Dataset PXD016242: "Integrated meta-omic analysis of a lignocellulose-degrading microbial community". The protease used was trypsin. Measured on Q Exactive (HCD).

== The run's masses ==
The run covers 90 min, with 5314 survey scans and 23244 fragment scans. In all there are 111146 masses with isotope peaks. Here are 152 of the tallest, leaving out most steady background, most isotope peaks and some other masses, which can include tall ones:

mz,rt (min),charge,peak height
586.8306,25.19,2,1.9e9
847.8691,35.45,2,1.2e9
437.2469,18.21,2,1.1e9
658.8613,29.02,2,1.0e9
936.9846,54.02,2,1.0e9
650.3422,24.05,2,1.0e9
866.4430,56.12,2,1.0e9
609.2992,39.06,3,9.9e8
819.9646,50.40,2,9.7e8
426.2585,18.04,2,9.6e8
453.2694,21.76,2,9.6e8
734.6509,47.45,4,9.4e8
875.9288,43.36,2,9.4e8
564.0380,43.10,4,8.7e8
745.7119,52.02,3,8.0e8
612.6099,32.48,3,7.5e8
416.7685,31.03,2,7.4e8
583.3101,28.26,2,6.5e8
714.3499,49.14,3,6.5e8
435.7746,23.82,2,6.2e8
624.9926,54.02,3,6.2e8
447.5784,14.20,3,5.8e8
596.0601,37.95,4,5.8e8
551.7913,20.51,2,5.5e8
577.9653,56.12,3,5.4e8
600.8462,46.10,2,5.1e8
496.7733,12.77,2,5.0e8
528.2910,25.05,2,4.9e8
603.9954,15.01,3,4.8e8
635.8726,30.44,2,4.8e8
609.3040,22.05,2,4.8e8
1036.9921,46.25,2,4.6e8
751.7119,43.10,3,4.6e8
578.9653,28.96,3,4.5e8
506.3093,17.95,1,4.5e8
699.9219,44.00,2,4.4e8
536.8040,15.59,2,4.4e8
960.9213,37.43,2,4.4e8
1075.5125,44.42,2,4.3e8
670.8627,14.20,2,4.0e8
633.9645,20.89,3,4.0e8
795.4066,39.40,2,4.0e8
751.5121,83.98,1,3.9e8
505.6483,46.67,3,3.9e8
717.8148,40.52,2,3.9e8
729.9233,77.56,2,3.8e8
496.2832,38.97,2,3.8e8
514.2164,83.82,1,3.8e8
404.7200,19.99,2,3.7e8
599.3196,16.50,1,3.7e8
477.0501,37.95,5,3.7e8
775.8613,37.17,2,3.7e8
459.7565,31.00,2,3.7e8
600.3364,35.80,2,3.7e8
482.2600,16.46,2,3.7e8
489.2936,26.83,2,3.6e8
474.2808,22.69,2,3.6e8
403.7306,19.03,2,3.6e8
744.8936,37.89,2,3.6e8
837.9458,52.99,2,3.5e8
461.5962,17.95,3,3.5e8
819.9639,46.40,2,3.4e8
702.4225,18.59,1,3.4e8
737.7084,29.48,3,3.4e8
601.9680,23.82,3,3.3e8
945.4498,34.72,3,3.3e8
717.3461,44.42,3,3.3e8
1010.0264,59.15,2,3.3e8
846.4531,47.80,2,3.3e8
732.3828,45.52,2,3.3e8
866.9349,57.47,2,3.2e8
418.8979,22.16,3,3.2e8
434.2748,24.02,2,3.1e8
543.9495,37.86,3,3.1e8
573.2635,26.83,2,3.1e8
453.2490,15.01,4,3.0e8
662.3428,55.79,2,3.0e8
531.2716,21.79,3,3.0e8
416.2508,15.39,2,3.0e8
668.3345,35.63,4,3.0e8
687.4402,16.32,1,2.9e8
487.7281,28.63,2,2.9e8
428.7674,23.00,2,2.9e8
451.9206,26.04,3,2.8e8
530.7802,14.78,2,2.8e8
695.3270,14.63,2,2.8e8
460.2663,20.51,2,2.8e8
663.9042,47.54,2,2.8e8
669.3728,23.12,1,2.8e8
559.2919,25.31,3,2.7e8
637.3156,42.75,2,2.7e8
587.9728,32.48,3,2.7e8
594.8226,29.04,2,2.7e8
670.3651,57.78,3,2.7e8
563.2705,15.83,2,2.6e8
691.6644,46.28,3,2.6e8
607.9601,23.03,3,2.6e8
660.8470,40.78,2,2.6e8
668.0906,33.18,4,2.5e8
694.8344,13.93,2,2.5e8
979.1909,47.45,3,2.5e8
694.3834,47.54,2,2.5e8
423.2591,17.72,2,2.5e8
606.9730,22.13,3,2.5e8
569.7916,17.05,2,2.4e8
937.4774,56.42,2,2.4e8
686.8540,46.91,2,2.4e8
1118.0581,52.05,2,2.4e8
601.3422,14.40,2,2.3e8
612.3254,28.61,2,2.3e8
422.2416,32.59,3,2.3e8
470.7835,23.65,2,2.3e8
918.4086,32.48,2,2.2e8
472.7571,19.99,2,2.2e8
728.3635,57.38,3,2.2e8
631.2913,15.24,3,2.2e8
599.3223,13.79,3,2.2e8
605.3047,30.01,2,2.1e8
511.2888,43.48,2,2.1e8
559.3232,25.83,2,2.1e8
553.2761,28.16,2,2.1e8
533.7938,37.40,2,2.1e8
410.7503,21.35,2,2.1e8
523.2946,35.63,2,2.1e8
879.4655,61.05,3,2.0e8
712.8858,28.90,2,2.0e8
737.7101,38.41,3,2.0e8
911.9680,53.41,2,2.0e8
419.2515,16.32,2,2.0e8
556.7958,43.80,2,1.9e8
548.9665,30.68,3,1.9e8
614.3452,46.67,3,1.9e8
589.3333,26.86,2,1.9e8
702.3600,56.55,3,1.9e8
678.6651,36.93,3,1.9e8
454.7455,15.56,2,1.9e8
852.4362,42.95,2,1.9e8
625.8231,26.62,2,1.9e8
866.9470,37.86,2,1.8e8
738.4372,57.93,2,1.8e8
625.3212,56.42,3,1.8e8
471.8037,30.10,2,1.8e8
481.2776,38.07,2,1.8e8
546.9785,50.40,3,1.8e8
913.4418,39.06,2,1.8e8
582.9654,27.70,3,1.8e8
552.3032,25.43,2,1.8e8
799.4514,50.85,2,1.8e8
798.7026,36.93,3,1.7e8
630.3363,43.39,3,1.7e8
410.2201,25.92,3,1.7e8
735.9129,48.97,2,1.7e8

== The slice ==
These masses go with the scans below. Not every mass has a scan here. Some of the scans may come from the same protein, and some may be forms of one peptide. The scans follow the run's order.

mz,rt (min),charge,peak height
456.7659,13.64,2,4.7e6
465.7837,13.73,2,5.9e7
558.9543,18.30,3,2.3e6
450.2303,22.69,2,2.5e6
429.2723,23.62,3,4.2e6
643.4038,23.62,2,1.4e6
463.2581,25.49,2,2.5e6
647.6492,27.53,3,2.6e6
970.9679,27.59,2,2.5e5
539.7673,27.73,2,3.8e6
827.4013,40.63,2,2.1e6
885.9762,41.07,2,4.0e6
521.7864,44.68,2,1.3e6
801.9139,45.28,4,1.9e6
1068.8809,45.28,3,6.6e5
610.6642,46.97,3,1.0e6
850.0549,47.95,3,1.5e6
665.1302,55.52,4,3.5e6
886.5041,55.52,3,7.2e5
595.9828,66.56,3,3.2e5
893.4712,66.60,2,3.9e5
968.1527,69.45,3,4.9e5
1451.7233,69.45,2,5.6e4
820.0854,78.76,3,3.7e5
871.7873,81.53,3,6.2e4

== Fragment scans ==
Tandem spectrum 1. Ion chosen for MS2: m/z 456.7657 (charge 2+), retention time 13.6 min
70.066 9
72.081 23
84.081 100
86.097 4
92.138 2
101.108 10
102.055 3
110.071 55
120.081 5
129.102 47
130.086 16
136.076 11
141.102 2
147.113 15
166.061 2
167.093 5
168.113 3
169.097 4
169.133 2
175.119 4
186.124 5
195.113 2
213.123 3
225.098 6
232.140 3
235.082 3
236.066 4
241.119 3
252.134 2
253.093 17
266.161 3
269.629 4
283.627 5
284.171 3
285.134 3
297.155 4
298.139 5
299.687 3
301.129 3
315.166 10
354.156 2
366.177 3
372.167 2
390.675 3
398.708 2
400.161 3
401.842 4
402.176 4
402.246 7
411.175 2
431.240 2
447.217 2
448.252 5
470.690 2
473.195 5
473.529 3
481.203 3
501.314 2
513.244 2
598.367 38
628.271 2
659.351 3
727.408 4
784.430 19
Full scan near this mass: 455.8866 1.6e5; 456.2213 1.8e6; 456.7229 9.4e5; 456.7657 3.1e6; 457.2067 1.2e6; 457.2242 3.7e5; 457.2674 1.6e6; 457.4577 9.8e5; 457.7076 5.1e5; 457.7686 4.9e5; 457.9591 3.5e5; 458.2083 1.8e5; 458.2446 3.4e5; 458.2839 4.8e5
Candidates, best first: {"KGEPVGIGR": 0.99}
From: NADPH-dependent glutamate synthase (Cst_c05270, L7VLN6, Thermoclostridium stercorarium)
Fragment matches:
immonium P	70.07
immonium V	72.08
immonium K-NH3	84.08
immonium L/I	86.10
a1	101.11
immonium E	102.06
b2-H2O	168.11
b2-NH3	169.10
y1	175.12
b2	186.12
y2	232.14
b3-H2O	297.16
b3-NH3	298.14
y6²⁺	299.69
b3	315.17
y4	402.25
prec-NH3²⁺	448.25
y5	501.31
y6	598.37
y7	727.41
y8	784.43
Further peaks fit a co-eluting peptide: DHLDFHK/2 at m/z 456.22, with y1 147.11, b2 253.09, y2 284.17, b3 366.18, y3 431.24, b4 481.20, b5 628.27, y5 659.35

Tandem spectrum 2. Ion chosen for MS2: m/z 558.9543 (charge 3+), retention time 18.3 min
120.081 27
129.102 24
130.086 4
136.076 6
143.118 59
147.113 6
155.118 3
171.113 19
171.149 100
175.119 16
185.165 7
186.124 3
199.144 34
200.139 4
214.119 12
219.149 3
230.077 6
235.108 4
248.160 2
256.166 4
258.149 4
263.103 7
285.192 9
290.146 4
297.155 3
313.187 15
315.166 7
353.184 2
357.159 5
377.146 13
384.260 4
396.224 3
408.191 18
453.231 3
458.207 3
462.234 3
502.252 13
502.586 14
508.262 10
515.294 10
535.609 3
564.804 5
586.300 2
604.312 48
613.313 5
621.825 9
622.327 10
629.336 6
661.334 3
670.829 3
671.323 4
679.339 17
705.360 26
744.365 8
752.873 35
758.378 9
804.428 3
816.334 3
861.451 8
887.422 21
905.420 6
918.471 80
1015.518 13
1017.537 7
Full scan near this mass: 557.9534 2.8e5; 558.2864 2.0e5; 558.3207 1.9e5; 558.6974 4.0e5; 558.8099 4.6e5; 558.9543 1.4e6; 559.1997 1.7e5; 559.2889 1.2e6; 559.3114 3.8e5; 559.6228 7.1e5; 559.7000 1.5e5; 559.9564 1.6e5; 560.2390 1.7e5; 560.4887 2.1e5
Candidates, best first: unidentified

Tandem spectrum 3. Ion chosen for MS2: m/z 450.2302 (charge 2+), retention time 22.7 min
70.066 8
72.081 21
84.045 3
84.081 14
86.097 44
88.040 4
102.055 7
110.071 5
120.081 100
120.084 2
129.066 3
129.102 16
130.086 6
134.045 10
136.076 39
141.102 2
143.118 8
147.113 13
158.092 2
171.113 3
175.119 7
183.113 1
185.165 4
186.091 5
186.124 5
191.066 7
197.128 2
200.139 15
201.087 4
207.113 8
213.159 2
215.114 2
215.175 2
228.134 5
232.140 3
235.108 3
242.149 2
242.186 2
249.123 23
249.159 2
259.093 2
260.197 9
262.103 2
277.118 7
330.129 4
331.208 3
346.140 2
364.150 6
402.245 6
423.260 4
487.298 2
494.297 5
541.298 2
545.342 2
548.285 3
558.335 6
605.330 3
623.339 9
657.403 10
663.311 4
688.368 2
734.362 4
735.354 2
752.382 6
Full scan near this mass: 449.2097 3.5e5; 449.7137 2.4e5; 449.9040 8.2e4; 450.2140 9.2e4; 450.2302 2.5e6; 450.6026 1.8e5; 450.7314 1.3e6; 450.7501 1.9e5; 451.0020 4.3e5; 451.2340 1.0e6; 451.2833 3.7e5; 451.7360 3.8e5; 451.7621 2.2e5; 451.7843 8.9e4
Candidates, best first: {"FEEAYLK": 0.99}
From: NADPH-dependent glutamate synthase (Cst_c05270, L7VLN6, Thermoclostridium stercorarium)
Fragment matches:
immonium E-H2O	84.05
immonium K-NH3	84.08
immonium L/I	86.10
immonium E	102.06
immonium F	120.08
y1-H2O	129.10
y1-NH3	130.09
immonium Y	136.08
y1	147.11
internal EA	201.09
internal AY-CO	207.11
internal AY	235.11
y2-H2O	242.19
a2	249.12
internal EE	259.09
y2	260.20
b2	277.12
internal EEA	330.13
internal EAY-H2O	346.14
internal EAY	364.15
y3	423.26
y4	494.30
y5-H2O	605.33
y5	623.34
y6-NH3	735.35
y6	752.38

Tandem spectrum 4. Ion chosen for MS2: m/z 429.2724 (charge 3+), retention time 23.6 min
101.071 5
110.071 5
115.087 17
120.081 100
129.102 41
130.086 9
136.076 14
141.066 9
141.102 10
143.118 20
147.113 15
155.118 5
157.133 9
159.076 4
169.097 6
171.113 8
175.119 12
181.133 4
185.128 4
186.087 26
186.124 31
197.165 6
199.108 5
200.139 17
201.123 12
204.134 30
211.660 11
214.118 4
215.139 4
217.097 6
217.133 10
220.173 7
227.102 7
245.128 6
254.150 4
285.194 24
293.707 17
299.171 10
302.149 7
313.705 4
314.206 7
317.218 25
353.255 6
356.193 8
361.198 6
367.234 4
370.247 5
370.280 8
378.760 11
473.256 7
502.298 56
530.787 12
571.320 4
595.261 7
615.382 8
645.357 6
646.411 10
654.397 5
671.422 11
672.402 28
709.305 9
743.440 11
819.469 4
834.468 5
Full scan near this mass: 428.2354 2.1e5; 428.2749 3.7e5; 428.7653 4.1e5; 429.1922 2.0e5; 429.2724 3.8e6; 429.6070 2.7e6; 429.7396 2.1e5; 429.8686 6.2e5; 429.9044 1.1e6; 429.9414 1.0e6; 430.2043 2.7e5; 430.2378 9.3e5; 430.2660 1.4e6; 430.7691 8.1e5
Candidates, best first: {"KKIPFGIGQIGK": 0.99}
From: Glycine--tRNA ligase (glyQS, A3DF15, Acetivibrio thermocellus)
Fragment matches:
immonium Q	101.07
immonium F	120.08
b2²⁺	129.10
y1-NH3	130.09
internal GI-CO	143.12
y1	147.11
internal GI	171.11
internal GQ	186.09
y2-H2O	186.12
y2	204.13
internal PF-CO	217.13
internal PF	245.13
internal IGQ	299.17
internal PFG	302.15
y3	317.22
b3-NH3	353.26
internal GIGQ	356.19
b3	370.28
y5	502.30
y6	615.38
b6-NH3	654.40
b6	671.42
y7	672.40
y8	819.47

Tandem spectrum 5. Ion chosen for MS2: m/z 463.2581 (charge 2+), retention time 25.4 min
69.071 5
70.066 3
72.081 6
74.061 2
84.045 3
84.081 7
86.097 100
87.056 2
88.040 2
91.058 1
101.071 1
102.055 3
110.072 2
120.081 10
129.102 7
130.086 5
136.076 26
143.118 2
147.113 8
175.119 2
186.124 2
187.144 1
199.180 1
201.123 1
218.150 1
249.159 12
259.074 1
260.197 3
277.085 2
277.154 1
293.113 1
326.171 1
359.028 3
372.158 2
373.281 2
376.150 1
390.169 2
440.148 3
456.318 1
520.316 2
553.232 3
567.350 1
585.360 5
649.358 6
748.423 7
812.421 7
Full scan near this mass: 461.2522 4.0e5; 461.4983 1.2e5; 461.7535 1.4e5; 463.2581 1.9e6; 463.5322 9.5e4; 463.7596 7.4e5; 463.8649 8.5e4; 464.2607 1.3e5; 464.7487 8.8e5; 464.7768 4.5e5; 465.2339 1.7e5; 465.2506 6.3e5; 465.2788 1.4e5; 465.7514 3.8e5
Candidates, best first: {"IYEM[Oxidation]LIK": 0.99}
From: Glycine--tRNA ligase (glyQS, A3DF15, Acetivibrio thermocellus)
Fragment matches:
immonium E-H2O	84.05
immonium K-NH3	84.08
immonium L/I	86.10
immonium E	102.06
y1-H2O	129.10
y1-NH3	130.09
immonium Y	136.08
y1	147.11
a2	249.16
internal EM[Oxidation]-H2O	259.07
y2	260.20
internal EM[Oxidation]	277.09
b2	277.15
internal YE	293.11
internal EM[Oxidation]L-H2O	372.16
y3	373.28
internal EM[Oxidation]L	390.17
internal YEM[Oxidation]	440.15
y4-CH4SO	456.32
y4	520.32
b4	553.23
y5-CH4SO	585.36
y5	649.36
y6-CH4SO	748.42
y6	812.42

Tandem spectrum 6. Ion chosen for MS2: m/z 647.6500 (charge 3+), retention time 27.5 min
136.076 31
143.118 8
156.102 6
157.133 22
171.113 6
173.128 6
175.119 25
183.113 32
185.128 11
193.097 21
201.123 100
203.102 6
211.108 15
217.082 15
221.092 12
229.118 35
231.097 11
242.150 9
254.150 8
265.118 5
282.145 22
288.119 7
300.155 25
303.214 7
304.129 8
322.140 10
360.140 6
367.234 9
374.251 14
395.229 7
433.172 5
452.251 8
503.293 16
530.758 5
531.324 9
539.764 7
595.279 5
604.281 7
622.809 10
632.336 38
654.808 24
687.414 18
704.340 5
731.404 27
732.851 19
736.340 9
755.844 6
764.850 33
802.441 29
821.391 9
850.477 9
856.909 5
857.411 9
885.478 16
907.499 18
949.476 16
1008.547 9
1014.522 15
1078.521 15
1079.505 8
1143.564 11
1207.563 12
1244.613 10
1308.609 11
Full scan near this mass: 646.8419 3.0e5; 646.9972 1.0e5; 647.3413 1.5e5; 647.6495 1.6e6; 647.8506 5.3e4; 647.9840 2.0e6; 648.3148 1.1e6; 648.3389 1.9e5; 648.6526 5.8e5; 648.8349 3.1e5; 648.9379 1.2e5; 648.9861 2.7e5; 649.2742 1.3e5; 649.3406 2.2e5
Candidates, best first: {"EVALGYTEEM[Oxidation]AVEEAKR": 0.99}
From: NADPH-dependent glutamate synthase (Cst_c05270, L7VLN6, Thermoclostridium stercorarium)
Fragment matches:
immonium Y	136.08
internal VA-CO	143.12
internal AL-CO	157.13
internal VA	171.11
y1	175.12
internal AL	185.13
internal GY-CO	193.10
a2	201.12
internal TE-CO	203.10
b2-H2O	211.11
internal GY	221.09
b2	229.12
internal TE	231.10
internal ALG	242.15
internal YT	265.12
b3-H2O	282.15
b3	300.16
y2	303.21
internal GYT-H2O	304.13
internal GYT	322.14
internal TEE	360.14
y3	374.25
b4-H2O	395.23
b5-H2O	452.25
y4	503.29
y9-H2O²⁺	530.76
y9²⁺	539.76
y10-H2O²⁺	595.28
y10²⁺	604.28
y11-CH4SO²⁺	622.81
y5	632.34
y11²⁺	654.81
y12-CH4SO²⁺	704.34
y6	731.40
y13-CH4SO²⁺	732.85
y12²⁺	736.34
y13-H2O²⁺	755.84
y13²⁺	764.85
y7	802.44
y14²⁺	821.39
y15²⁺	856.91
y15²⁺ 13C	857.41
y8-CH4SO	885.48
y8	949.48
y9-CH4SO	1014.52
y9	1078.52
y10-CH4SO	1143.56
y10	1207.56
y11-CH4SO	1244.61
y11	1308.61
Further peaks fit a co-eluting peptide: TDATGYGVALTAR/2 at m/z 648.34, with b2 217.08, b3 288.12, y5 531.32, y7 687.41, y8 850.48, y9 907.50, y10 1008.55

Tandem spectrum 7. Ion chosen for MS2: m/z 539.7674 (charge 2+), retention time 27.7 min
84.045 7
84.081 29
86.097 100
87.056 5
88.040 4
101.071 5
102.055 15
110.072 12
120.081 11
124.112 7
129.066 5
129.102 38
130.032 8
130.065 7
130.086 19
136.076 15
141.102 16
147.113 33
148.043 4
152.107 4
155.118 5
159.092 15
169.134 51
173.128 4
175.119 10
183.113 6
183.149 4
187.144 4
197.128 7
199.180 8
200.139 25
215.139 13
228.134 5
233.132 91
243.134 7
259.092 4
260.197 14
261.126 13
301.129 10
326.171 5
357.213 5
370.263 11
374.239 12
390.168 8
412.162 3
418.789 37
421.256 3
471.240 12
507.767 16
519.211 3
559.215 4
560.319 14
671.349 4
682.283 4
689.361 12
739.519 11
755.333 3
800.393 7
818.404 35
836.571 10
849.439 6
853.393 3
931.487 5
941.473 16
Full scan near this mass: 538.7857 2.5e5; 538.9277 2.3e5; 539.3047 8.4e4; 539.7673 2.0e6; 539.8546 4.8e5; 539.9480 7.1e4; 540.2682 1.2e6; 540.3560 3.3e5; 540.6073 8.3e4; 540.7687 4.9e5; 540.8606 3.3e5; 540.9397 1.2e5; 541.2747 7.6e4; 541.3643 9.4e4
Candidates, best first: {"M[Oxidation]IEEWNLK": 0.99}
From: Glycine--tRNA ligase (glyQS, A3DF15, Acetivibrio thermocellus)
Fragment matches:
immonium E-H2O	84.05
immonium K-NH3	84.08
immonium L/I	86.10
immonium N	87.06
immonium E	102.06
y1-H2O	129.10
y1-NH3	130.09
y1	147.11
immonium W	159.09
b2-CH4SO	197.13
internal NL-CO	200.14
internal IE-CO	215.14
internal NL	228.13
a2	233.13
internal IE	243.13
internal EE	259.09
y2	260.20
b2	261.13
internal WN	301.13
b3-CH4SO	326.17
y3-NH3	357.21
y3	374.24
b3	390.17
prec-CH4SO²⁺	507.77
b4	519.21
internal EEWN	559.22
y4	560.32
y5-H2O	671.35
y5	689.36
b6-CH4SO	755.33
y6-H2O	800.39
y6	818.40
y7	931.49

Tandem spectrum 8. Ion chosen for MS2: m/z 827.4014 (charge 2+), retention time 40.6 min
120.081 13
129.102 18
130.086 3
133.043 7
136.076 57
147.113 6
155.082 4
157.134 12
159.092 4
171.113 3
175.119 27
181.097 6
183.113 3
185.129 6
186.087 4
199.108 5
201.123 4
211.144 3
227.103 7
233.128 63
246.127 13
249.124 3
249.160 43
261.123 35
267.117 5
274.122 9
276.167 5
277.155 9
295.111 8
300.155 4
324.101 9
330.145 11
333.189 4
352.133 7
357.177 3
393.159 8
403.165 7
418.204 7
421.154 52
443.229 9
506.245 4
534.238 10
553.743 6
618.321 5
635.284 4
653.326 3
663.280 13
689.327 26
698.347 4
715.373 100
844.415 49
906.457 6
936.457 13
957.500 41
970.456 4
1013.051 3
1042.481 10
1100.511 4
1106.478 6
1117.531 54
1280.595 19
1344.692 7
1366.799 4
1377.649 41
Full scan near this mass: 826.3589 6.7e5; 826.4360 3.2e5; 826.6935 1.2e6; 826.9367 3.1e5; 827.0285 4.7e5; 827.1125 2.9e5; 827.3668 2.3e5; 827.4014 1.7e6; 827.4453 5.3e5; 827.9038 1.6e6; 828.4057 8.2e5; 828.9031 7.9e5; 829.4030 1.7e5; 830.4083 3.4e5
Candidates, best first: {"YIPYC[Carbamidomethyl]IEPSLGADR": 0.99}
From: Glycine--tRNA ligase (glyQS, A3DF15, Acetivibrio thermocellus)
Fragment matches:
immonium C(cam)	133.04
immonium Y	136.08
internal LG	171.11
y1	175.12
internal SL-H2O	183.11
internal EP-CO	199.11
internal SL	201.12
internal IP	211.14
internal EP	227.10
internal PY-CO	233.13
internal C[Carbamidomethyl]I-CO	246.13
a2	249.16
internal PY	261.12
internal C[Carbamidomethyl]I	274.12
b2	277.16
internal YC[Carbamidomethyl]	324.10
internal LGAD	357.18
internal C[Carbamidomethyl]IE	403.17
y4	418.20
internal PYC[Carbamidomethyl]	421.15
internal IPYC[Carbamidomethyl]	534.24
y6	618.32
internal PYC[Carbamidomethyl]IE	663.28
y12²⁺	689.33
y7-NH3	698.35
y7	715.37
y8	844.42
y9	957.50
y10-NH3	1100.51
y10	1117.53
y11	1280.60
y12	1377.65

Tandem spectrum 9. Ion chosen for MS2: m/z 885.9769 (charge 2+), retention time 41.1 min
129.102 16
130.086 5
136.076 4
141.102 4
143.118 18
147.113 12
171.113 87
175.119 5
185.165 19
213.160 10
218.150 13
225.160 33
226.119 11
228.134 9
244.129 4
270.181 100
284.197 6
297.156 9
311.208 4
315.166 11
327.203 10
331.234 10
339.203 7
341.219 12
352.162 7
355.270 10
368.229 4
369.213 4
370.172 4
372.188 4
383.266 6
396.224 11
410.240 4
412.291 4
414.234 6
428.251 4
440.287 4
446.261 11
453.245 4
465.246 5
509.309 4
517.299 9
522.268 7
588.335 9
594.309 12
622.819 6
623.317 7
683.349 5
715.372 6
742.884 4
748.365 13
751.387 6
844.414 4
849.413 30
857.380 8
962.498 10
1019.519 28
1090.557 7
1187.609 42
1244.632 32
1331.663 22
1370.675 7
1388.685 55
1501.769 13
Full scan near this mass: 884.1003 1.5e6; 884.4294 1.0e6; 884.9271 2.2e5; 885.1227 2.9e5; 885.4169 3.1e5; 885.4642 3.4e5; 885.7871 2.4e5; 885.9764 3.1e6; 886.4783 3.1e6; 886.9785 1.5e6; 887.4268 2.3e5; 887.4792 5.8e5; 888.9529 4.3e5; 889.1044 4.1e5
Candidates, best first: {"VAVIGSGPAGLTC[Carbamidomethyl]AADLAK": 0.99}
From: NADPH-dependent glutamate synthase (Cst_c05270, L7VLN6, Thermoclostridium stercorarium)
Fragment matches:
y1-H2O	129.10
y1-NH3	130.09
a2	143.12
y1	147.11
b2	171.11
internal VI-CO	185.17
internal VI	213.16
y2	218.15
internal GPA	226.12
b3	270.18
internal AVI	284.20
internal IGSG	315.17
y3	331.23
internal PAGL	339.20
internal AVIG	341.22
a4	355.27
b4	383.27
a5	412.29
y4-H2O	428.25
b5	440.29
y4	446.26
b6-H2O	509.31
y5	517.30
y6	588.34
y12²⁺	594.31
y13²⁺	622.82
y13²⁺ 13C	623.32
y7	748.37
y16²⁺	751.39
y8	849.41
y9	962.50
y10	1019.52
y11	1090.56
y12	1187.61
y13	1244.63
y14	1331.66
y15-H2O	1370.68
y15	1388.69
y16	1501.77

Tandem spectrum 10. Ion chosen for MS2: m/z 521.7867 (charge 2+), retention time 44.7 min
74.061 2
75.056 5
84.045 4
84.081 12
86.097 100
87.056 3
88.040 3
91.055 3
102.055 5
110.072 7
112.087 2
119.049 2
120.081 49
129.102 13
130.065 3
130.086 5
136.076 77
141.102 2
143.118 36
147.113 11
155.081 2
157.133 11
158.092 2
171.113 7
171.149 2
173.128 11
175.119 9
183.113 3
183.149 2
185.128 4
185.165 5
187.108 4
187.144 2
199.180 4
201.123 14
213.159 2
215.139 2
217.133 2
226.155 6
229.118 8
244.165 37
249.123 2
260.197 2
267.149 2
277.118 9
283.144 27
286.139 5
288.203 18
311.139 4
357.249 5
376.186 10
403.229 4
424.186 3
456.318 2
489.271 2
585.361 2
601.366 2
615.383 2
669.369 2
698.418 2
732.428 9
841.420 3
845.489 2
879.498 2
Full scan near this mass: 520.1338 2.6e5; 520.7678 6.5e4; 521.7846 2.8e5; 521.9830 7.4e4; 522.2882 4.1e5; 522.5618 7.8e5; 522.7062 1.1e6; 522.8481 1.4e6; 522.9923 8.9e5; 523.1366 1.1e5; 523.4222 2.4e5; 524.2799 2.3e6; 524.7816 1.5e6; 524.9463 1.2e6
Candidates, best first: {"YFFEVLPK": 0.99}
From: Pyruvate:ferredoxin oxidoreductase (nifJ1, L7VLU8, Thermoclostridium stercorarium)
Fragment matches:
immonium E-H2O	84.05
immonium K-NH3	84.08
immonium L/I	86.10
immonium E	102.06
immonium F	120.08
y1-H2O	129.10
y1-NH3	130.09
immonium Y	136.08
y1	147.11
internal VL-CO	185.17
internal EV-CO	201.12
internal VL	213.16
y2-H2O	226.16
internal EV	229.12
y2	244.17
internal FE-CO	249.12
internal FE	277.12
a2	283.14
b2	311.14
y3	357.25
internal FEV	376.19
internal FFE	424.19
y4	456.32
internal FEVL	489.27
y5	585.36
y6	732.43
y7	879.50

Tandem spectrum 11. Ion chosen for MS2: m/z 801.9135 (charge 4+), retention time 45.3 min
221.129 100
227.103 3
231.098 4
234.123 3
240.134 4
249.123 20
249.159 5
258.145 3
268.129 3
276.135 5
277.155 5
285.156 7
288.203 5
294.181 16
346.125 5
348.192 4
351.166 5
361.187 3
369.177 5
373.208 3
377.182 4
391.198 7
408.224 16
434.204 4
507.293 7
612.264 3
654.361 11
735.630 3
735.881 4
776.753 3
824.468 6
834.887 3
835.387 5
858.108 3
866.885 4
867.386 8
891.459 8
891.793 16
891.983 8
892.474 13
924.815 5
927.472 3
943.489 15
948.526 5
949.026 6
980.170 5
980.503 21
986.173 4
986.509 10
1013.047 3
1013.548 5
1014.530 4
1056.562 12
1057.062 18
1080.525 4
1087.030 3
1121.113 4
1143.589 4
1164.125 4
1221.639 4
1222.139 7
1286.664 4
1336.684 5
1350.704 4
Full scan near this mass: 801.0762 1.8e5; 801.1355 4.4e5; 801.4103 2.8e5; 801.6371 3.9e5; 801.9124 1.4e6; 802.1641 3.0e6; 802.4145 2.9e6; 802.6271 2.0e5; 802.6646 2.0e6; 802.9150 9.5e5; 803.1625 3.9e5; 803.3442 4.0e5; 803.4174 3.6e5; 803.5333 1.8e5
Candidates, best first: {"TFQGVTEDSKSEIYLRPETAQGIFVNFK": 0.99}
From: Glycine--tRNA ligase (glyQS, A3DF15, Acetivibrio thermocellus)
Fragment matches:
a2	221.13
internal PE	227.10
internal TE	231.10
internal GVT-H2O	240.13
b2	249.12
internal GVT	258.15
internal FQ	276.14
y2-NH3	277.16
internal QGV	285.16
y2	294.18
internal TED	346.13
internal FVN	361.19
b3	377.18
y3-NH3	391.20
y3	408.22
b4	434.20
y4	507.29
y5	654.36
y7	824.47
y23³⁺	891.46
y23³⁺ 13C	891.79
y15²⁺	891.98
y25³⁺	943.49
y16²⁺	948.53
y16²⁺ 13C	949.03
y26³⁺	986.17
y26³⁺ 13C	986.51
y17²⁺	1013.05
y17²⁺ 13C	1013.55
y18²⁺	1056.56
y18²⁺ 13C	1057.06
y20²⁺	1164.13
y21²⁺	1221.64
y21²⁺ 13C	1222.14
y23²⁺	1336.68
y12	1350.70

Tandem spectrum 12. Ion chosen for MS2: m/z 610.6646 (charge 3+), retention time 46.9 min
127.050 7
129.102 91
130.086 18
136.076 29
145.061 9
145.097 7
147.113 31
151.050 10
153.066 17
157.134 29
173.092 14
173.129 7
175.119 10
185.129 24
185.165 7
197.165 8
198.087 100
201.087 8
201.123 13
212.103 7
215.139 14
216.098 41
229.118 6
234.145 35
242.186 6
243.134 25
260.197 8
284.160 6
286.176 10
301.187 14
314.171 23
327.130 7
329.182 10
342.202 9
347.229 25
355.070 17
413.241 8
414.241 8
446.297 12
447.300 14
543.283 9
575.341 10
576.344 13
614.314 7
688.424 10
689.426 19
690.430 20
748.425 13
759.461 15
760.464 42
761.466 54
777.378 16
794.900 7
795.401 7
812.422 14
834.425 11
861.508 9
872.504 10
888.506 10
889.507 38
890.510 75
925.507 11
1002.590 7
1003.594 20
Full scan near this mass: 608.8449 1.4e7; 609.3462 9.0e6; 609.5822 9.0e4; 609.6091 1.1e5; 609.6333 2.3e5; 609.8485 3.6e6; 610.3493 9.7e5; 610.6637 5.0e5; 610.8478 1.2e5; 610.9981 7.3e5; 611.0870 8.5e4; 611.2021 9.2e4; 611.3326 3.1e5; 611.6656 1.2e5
Compared with scan 5, this peptide measures about 904.47 Da heavier. Shared peaks include scan 5's y1, y2 and y6.
Candidates, best first: {"KLGDEAYKIYEM[Oxidation]LIK": 0.90}
From: Glycine--tRNA ligase (glyQS, A3DF15, Acetivibrio thermocellus)
Fragment matches:
y1-H2O	129.10
y1-NH3	130.09
immonium Y	136.08
y1	147.11
b2	242.19
y2	260.20
b6	614.31
y6-CH4SO	748.43
b7	777.38
y13²⁺	794.90
y6-NH3	795.40
y6	812.42
y7-CH4SO	861.51
y7	925.51

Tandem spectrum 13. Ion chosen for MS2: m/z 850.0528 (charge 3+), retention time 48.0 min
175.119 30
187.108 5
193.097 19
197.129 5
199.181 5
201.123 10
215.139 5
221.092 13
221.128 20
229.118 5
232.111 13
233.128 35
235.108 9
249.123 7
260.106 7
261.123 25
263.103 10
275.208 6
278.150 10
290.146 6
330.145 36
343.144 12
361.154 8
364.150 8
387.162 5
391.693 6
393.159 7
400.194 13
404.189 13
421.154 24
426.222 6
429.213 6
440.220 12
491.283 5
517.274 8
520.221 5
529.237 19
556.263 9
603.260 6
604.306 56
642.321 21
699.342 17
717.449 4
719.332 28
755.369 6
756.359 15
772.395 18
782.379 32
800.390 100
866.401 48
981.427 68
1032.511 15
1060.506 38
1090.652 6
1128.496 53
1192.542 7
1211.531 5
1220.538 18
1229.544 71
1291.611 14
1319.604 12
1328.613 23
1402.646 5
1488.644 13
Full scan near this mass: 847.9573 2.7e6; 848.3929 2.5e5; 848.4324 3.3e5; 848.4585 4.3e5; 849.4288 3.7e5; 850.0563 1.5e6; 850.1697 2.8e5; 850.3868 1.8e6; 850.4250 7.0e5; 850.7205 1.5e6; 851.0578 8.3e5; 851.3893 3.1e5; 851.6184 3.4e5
Candidates, best first: {"RQDEIGTPYC[Carbamidomethyl]VTFDFDSLNDR": 0.99}
From: Glycine--tRNA ligase (glyQS, A3DF15, Acetivibrio thermocellus)
Fragment matches:
y1	175.12
internal VT	201.12
internal TF-CO	221.13
internal C[Carbamidomethyl]V-CO	232.11
internal PY-CO	233.13
internal FD-CO	235.11
internal TF	249.12
internal C[Carbamidomethyl]V	260.11
internal PY	261.12
internal FD	263.10
y2	290.15
internal C[Carbamidomethyl]VT-H2O	343.14
internal C[Carbamidomethyl]VT	361.15
internal TFD	364.15
y3-NH3	387.16
b7-H2O²⁺	391.69
b3	400.19
y3	404.19
internal PYC[Carbamidomethyl]	421.15
b8-H2O²⁺	440.22
y4	517.27
internal PYC[Carbamidomethyl]V	520.22
b4	529.24
y5	604.31
b5	642.32
b6	699.34
y6	719.33
a7	772.40
b7-H2O	782.38
b7	800.39
y7	866.40
y8	981.43
a9	1032.51
b9	1060.51
y9	1128.50
a10	1192.54
y10-H2O	1211.53
b10	1220.54
y10	1229.54
a11	1291.61
b11	1319.60
y11	1328.61
b12-H2O	1402.65
y12	1488.64

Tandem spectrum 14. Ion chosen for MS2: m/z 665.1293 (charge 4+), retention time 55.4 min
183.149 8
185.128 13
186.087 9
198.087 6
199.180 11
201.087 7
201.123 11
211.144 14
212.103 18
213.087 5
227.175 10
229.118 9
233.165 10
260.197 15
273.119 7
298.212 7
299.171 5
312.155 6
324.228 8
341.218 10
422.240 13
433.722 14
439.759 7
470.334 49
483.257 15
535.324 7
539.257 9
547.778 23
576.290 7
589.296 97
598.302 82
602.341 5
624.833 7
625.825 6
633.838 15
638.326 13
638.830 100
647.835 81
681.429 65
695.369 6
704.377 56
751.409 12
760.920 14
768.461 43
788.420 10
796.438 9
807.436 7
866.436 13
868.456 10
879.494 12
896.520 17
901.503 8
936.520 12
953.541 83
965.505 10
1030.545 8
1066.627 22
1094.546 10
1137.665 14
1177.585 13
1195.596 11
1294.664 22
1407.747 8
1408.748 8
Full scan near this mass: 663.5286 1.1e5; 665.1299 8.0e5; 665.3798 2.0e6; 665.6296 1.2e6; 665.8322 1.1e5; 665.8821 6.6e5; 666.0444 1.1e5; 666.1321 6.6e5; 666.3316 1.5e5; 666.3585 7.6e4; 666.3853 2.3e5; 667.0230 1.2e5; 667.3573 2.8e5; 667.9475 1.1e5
Candidates, best first: no reliable match

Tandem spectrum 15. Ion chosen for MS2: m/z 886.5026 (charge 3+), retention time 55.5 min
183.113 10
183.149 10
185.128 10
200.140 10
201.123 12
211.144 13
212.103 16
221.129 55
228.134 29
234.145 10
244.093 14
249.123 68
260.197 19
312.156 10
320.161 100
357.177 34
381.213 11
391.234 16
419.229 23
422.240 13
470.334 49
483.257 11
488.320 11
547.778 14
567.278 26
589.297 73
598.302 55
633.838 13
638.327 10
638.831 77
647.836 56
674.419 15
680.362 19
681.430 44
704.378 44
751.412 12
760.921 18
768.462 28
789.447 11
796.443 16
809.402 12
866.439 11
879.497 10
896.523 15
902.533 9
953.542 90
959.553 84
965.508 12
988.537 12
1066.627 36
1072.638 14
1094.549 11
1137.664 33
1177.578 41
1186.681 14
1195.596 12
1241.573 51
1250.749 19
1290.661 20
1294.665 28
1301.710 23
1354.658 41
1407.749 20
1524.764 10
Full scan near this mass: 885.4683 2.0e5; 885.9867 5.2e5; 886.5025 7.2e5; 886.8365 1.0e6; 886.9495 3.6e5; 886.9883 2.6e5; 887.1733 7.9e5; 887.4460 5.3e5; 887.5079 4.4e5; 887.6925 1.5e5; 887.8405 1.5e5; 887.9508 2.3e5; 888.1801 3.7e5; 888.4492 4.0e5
Candidates, best first: unknown

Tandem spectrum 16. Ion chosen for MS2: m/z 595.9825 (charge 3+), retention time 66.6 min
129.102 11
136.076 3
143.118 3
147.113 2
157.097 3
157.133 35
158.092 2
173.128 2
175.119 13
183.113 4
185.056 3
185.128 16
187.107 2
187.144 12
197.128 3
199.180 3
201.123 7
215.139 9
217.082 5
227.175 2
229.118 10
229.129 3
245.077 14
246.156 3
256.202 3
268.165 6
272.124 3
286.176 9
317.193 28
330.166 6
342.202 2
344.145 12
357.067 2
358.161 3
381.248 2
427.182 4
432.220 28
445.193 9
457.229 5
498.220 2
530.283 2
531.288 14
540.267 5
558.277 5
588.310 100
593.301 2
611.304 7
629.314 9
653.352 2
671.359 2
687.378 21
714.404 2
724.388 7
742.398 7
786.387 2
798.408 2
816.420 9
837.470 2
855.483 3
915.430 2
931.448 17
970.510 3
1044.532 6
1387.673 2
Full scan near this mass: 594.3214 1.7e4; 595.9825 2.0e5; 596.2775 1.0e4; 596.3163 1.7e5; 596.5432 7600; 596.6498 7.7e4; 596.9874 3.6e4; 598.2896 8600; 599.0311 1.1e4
Candidates, best first: {"AITLDDLLDEVGVDAAR": 0.99}
From: Arginine--tRNA ligase (argS, L7VV70, Thermoclostridium stercorarium)
Fragment matches:
internal VG-CO	129.10
internal VG	157.10
a2	157.13
y1-NH3	158.09
y1	175.12
b2	185.13
internal IT-CO	187.14
internal IT-H2O	197.13
internal LL-CO	199.18
internal LD-CO	201.12
internal IT	215.14
internal DE-CO	217.08
internal LL	227.18
internal LD	229.12
y2-NH3	229.13
internal DE	245.08
y2	246.16
b3-H2O	268.17
internal GVD	272.12
b3	286.18
y3	317.19
internal TLD	330.17
internal DLL	342.20
internal LDD	344.15
internal LDE	358.16
b4-H2O	381.25
y4	432.22
internal TLDD	445.19
internal LDDL	457.23
y5	531.29
y6	588.31
b6-H2O	611.30
b6	629.31
y7	687.38
a7	714.40
b7-H2O	724.39
b7	742.40
y8-H2O	798.41
y8	816.42
b8-H2O	837.47
b8	855.48
y9	931.45
b9	970.51
y10	1044.53
y13	1387.67

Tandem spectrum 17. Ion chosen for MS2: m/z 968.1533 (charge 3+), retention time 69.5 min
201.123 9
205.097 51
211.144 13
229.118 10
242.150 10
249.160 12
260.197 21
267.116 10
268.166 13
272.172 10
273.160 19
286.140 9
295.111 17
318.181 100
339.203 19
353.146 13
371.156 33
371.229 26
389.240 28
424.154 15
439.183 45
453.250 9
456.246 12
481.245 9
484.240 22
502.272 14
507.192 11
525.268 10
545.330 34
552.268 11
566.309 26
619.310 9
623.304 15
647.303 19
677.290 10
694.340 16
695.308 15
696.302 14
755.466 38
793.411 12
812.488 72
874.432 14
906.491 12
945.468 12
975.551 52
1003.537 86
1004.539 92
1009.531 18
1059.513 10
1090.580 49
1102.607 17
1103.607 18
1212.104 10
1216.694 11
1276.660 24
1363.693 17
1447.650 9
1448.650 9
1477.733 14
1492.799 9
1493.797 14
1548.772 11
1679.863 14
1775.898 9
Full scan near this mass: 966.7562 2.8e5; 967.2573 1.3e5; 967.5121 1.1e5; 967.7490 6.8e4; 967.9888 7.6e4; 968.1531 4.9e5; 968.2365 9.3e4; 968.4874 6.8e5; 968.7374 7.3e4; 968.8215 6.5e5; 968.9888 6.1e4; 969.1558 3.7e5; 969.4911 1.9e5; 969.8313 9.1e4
Candidates, best first: {"GFIYPGSEIYGGLANSWDYGPLGVELK": 0.99}
From: Glycine--tRNA ligase (glyQS, A3DF15, Acetivibrio thermocellus)
Fragment matches:
internal VE-CO	201.12
b2	205.10
internal PL	211.14
internal VE	229.12
internal GLA	242.15
y2	260.20
internal GPL	268.17
internal GVE	286.14
b3	318.18
internal PGSE	371.16
y3-H2O	371.23
y3	389.24
a4	453.25
b4	481.25
internal PGSEI	484.24
y5	545.33
internal PGSEIY	647.30
y7	755.47
y8	812.49
y9	975.55
y10	1090.58
y11	1276.66
y12	1363.69
y13	1477.73
y14	1548.77
y17	1775.90

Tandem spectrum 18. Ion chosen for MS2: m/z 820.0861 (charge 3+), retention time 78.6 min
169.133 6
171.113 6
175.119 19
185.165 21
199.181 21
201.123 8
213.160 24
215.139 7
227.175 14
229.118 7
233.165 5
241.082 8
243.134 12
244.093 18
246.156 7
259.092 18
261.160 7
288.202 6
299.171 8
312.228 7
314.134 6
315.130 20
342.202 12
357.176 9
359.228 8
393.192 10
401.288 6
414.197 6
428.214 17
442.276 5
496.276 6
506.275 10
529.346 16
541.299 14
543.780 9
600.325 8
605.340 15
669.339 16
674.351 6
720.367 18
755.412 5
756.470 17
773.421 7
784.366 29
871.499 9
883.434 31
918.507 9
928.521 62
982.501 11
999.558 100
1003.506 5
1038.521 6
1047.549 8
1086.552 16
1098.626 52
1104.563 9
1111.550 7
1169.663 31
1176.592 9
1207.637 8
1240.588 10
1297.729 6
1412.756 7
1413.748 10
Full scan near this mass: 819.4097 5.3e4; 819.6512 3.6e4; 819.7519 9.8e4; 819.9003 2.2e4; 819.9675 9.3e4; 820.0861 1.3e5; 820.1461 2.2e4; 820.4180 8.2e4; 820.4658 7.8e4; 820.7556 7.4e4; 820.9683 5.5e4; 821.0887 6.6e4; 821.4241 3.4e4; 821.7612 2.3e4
Candidates, best first: {"IIVAMGSVTETIEEVVDYLM[Oxidation]AR at M+3": 0.90}
From: Pyruvate:ferredoxin oxidoreductase (nifJ1, L7VLU8, Thermoclostridium stercorarium)
Fragment matches:
y1	175.12
a2	199.18
b2	227.18
y2	246.16
y3	393.19
y4-CH4SO	442.28
y4	506.28
y5-CH4SO	605.34
y5	669.34
y6-CH4SO	720.37
y6	784.37
y7	883.43
y8-CH4SO	918.51
y8	982.50
y9-CH4SO	1047.55
y9	1111.55
y10-CH4SO	1176.59
y10	1240.59

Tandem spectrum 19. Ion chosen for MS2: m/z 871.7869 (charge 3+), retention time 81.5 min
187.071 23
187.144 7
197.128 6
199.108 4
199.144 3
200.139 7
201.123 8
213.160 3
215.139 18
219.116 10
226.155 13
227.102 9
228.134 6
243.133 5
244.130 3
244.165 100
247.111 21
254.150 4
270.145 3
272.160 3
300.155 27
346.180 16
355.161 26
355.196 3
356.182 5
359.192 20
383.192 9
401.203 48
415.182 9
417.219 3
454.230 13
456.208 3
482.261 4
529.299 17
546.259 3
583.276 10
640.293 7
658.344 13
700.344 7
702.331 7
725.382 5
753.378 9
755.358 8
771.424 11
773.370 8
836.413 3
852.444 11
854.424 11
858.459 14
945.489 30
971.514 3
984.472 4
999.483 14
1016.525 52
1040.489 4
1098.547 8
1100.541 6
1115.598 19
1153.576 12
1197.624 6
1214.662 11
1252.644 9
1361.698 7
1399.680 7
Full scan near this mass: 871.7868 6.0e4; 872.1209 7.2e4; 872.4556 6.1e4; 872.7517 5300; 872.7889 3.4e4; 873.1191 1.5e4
Candidates, best first: {"GELTPEQVEGIVM[Oxidation]VVASSIEGLDPK": 0.99}
From: Flagellar M-ring protein FliF (Cthe_0465, A3DCM4, Acetivibrio thermocellus)
Fragment matches:
b2	187.07
internal LT-CO	187.14
internal LT-H2O	197.13
internal TP	199.11
internal VV	199.14
internal QV-CO	200.14
internal SI	201.12
internal IV	213.16
internal LT	215.14
internal VM[Oxidation]-CO	219.12
y2-H2O	226.16
internal PE	227.10
internal QV	228.13
internal EL	243.13
y2	244.17
internal VM[Oxidation]	247.11
a3	272.16
b3	300.16
internal VM[Oxidation]V	346.18
internal PEQ	355.16
y3	359.19
b4-H2O	383.19
b4	401.20
internal EGLD	415.18
internal GIVM[Oxidation]	417.22
internal PEQV	454.23
internal TPEQ	456.21
y5	529.30
internal PEQVE	583.28
internal PEQVEG	640.29
y6	658.34
b7	755.36
y7	771.42
b8-H2O	836.41
b8	854.42
y8	858.46
y9	945.49
y10	1016.53
b10	1040.49
y11	1115.60
b11	1153.58
y12	1214.66
b12	1252.64
y13	1361.70
b13	1399.68

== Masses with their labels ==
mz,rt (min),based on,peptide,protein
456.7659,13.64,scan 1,KGEPVGIGR,NADPH-dependent glutamate synthase (L7VLN6)
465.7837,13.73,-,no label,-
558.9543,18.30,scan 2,no label,-
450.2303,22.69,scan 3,FEEAYLK,NADPH-dependent glutamate synthase (L7VLN6)
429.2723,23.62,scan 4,KKIPFGIGQIGK,glyQS
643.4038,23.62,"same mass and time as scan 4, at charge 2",KKIPFGIGQIGK,glyQS
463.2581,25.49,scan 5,IYEM[Oxidation]LIK,glyQS
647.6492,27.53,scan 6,EVALGYTEEM[Oxidation]AVEEAKR,NADPH-dependent glutamate synthase (L7VLN6)
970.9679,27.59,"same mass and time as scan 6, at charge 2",EVALGYTEEM[Oxidation]AVEEAKR,NADPH-dependent glutamate synthase (L7VLN6)
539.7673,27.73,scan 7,M[Oxidation]IEEWNLK,glyQS
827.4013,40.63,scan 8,YIPYC[Carbamidomethyl]IEPSLGADR,glyQS
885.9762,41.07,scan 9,VAVIGSGPAGLTC[Carbamidomethyl]AADLAK,NADPH-dependent glutamate synthase (L7VLN6)
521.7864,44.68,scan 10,YFFEVLPK,nifJ1
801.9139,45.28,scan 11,TFQGVTEDSKSEIYLRPETAQGIFVNFK,glyQS
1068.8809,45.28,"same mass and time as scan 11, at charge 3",TFQGVTEDSKSEIYLRPETAQGIFVNFK,glyQS
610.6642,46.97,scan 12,KLGDEAYKIYEM[Oxidation]LIK,glyQS
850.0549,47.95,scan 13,RQDEIGTPYC[Carbamidomethyl]VTFDFDSLNDR,glyQS
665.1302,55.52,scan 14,no label,-
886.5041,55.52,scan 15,no label,-
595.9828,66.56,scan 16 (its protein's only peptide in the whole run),AITLDDLLDEVGVDAAR,argS (rests on one peptide)
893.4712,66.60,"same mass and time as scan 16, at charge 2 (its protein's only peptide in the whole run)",AITLDDLLDEVGVDAAR,argS (rests on one peptide)
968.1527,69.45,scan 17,GFIYPGSEIYGGLANSWDYGPLGVELK,glyQS
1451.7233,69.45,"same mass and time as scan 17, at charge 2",GFIYPGSEIYGGLANSWDYGPLGVELK,glyQS
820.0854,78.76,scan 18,IIVAMGSVTETIEEVVDYLM[Oxidation]AR at M+3,nifJ1
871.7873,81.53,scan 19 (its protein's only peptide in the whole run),GELTPEQVEGIVM[Oxidation]VVASSIEGLDPK,Flagellar M-ring protein FliF (A3DCM4) (rests on one peptide)

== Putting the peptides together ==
- Scans 1, 3, 6 and 9: 4 peptides of NADPH-dependent glutamate synthase (Cst_c05270, L7VLN6, Thermoclostridium stercorarium). These scans cover residues 25-41, 72-78, 108-116 and 143-161 of its 465 residues.
- Scans 4, 5, 7, 8, 11, 12, 13 and 17: 8 peptides of Glycine--tRNA ligase (glyQS, A3DF15, Acetivibrio thermocellus). These scans cover residues 18-44, 104-111, 157-184, 192-203, 324-337, 380-394 and 412-432 of its 462 residues.
- Scans 10 and 18: 2 peptides of Pyruvate:ferredoxin oxidoreductase (nifJ1, L7VLU8, Thermoclostridium stercorarium). These scans cover residues 273-294 and 313-320 of its 1177 residues.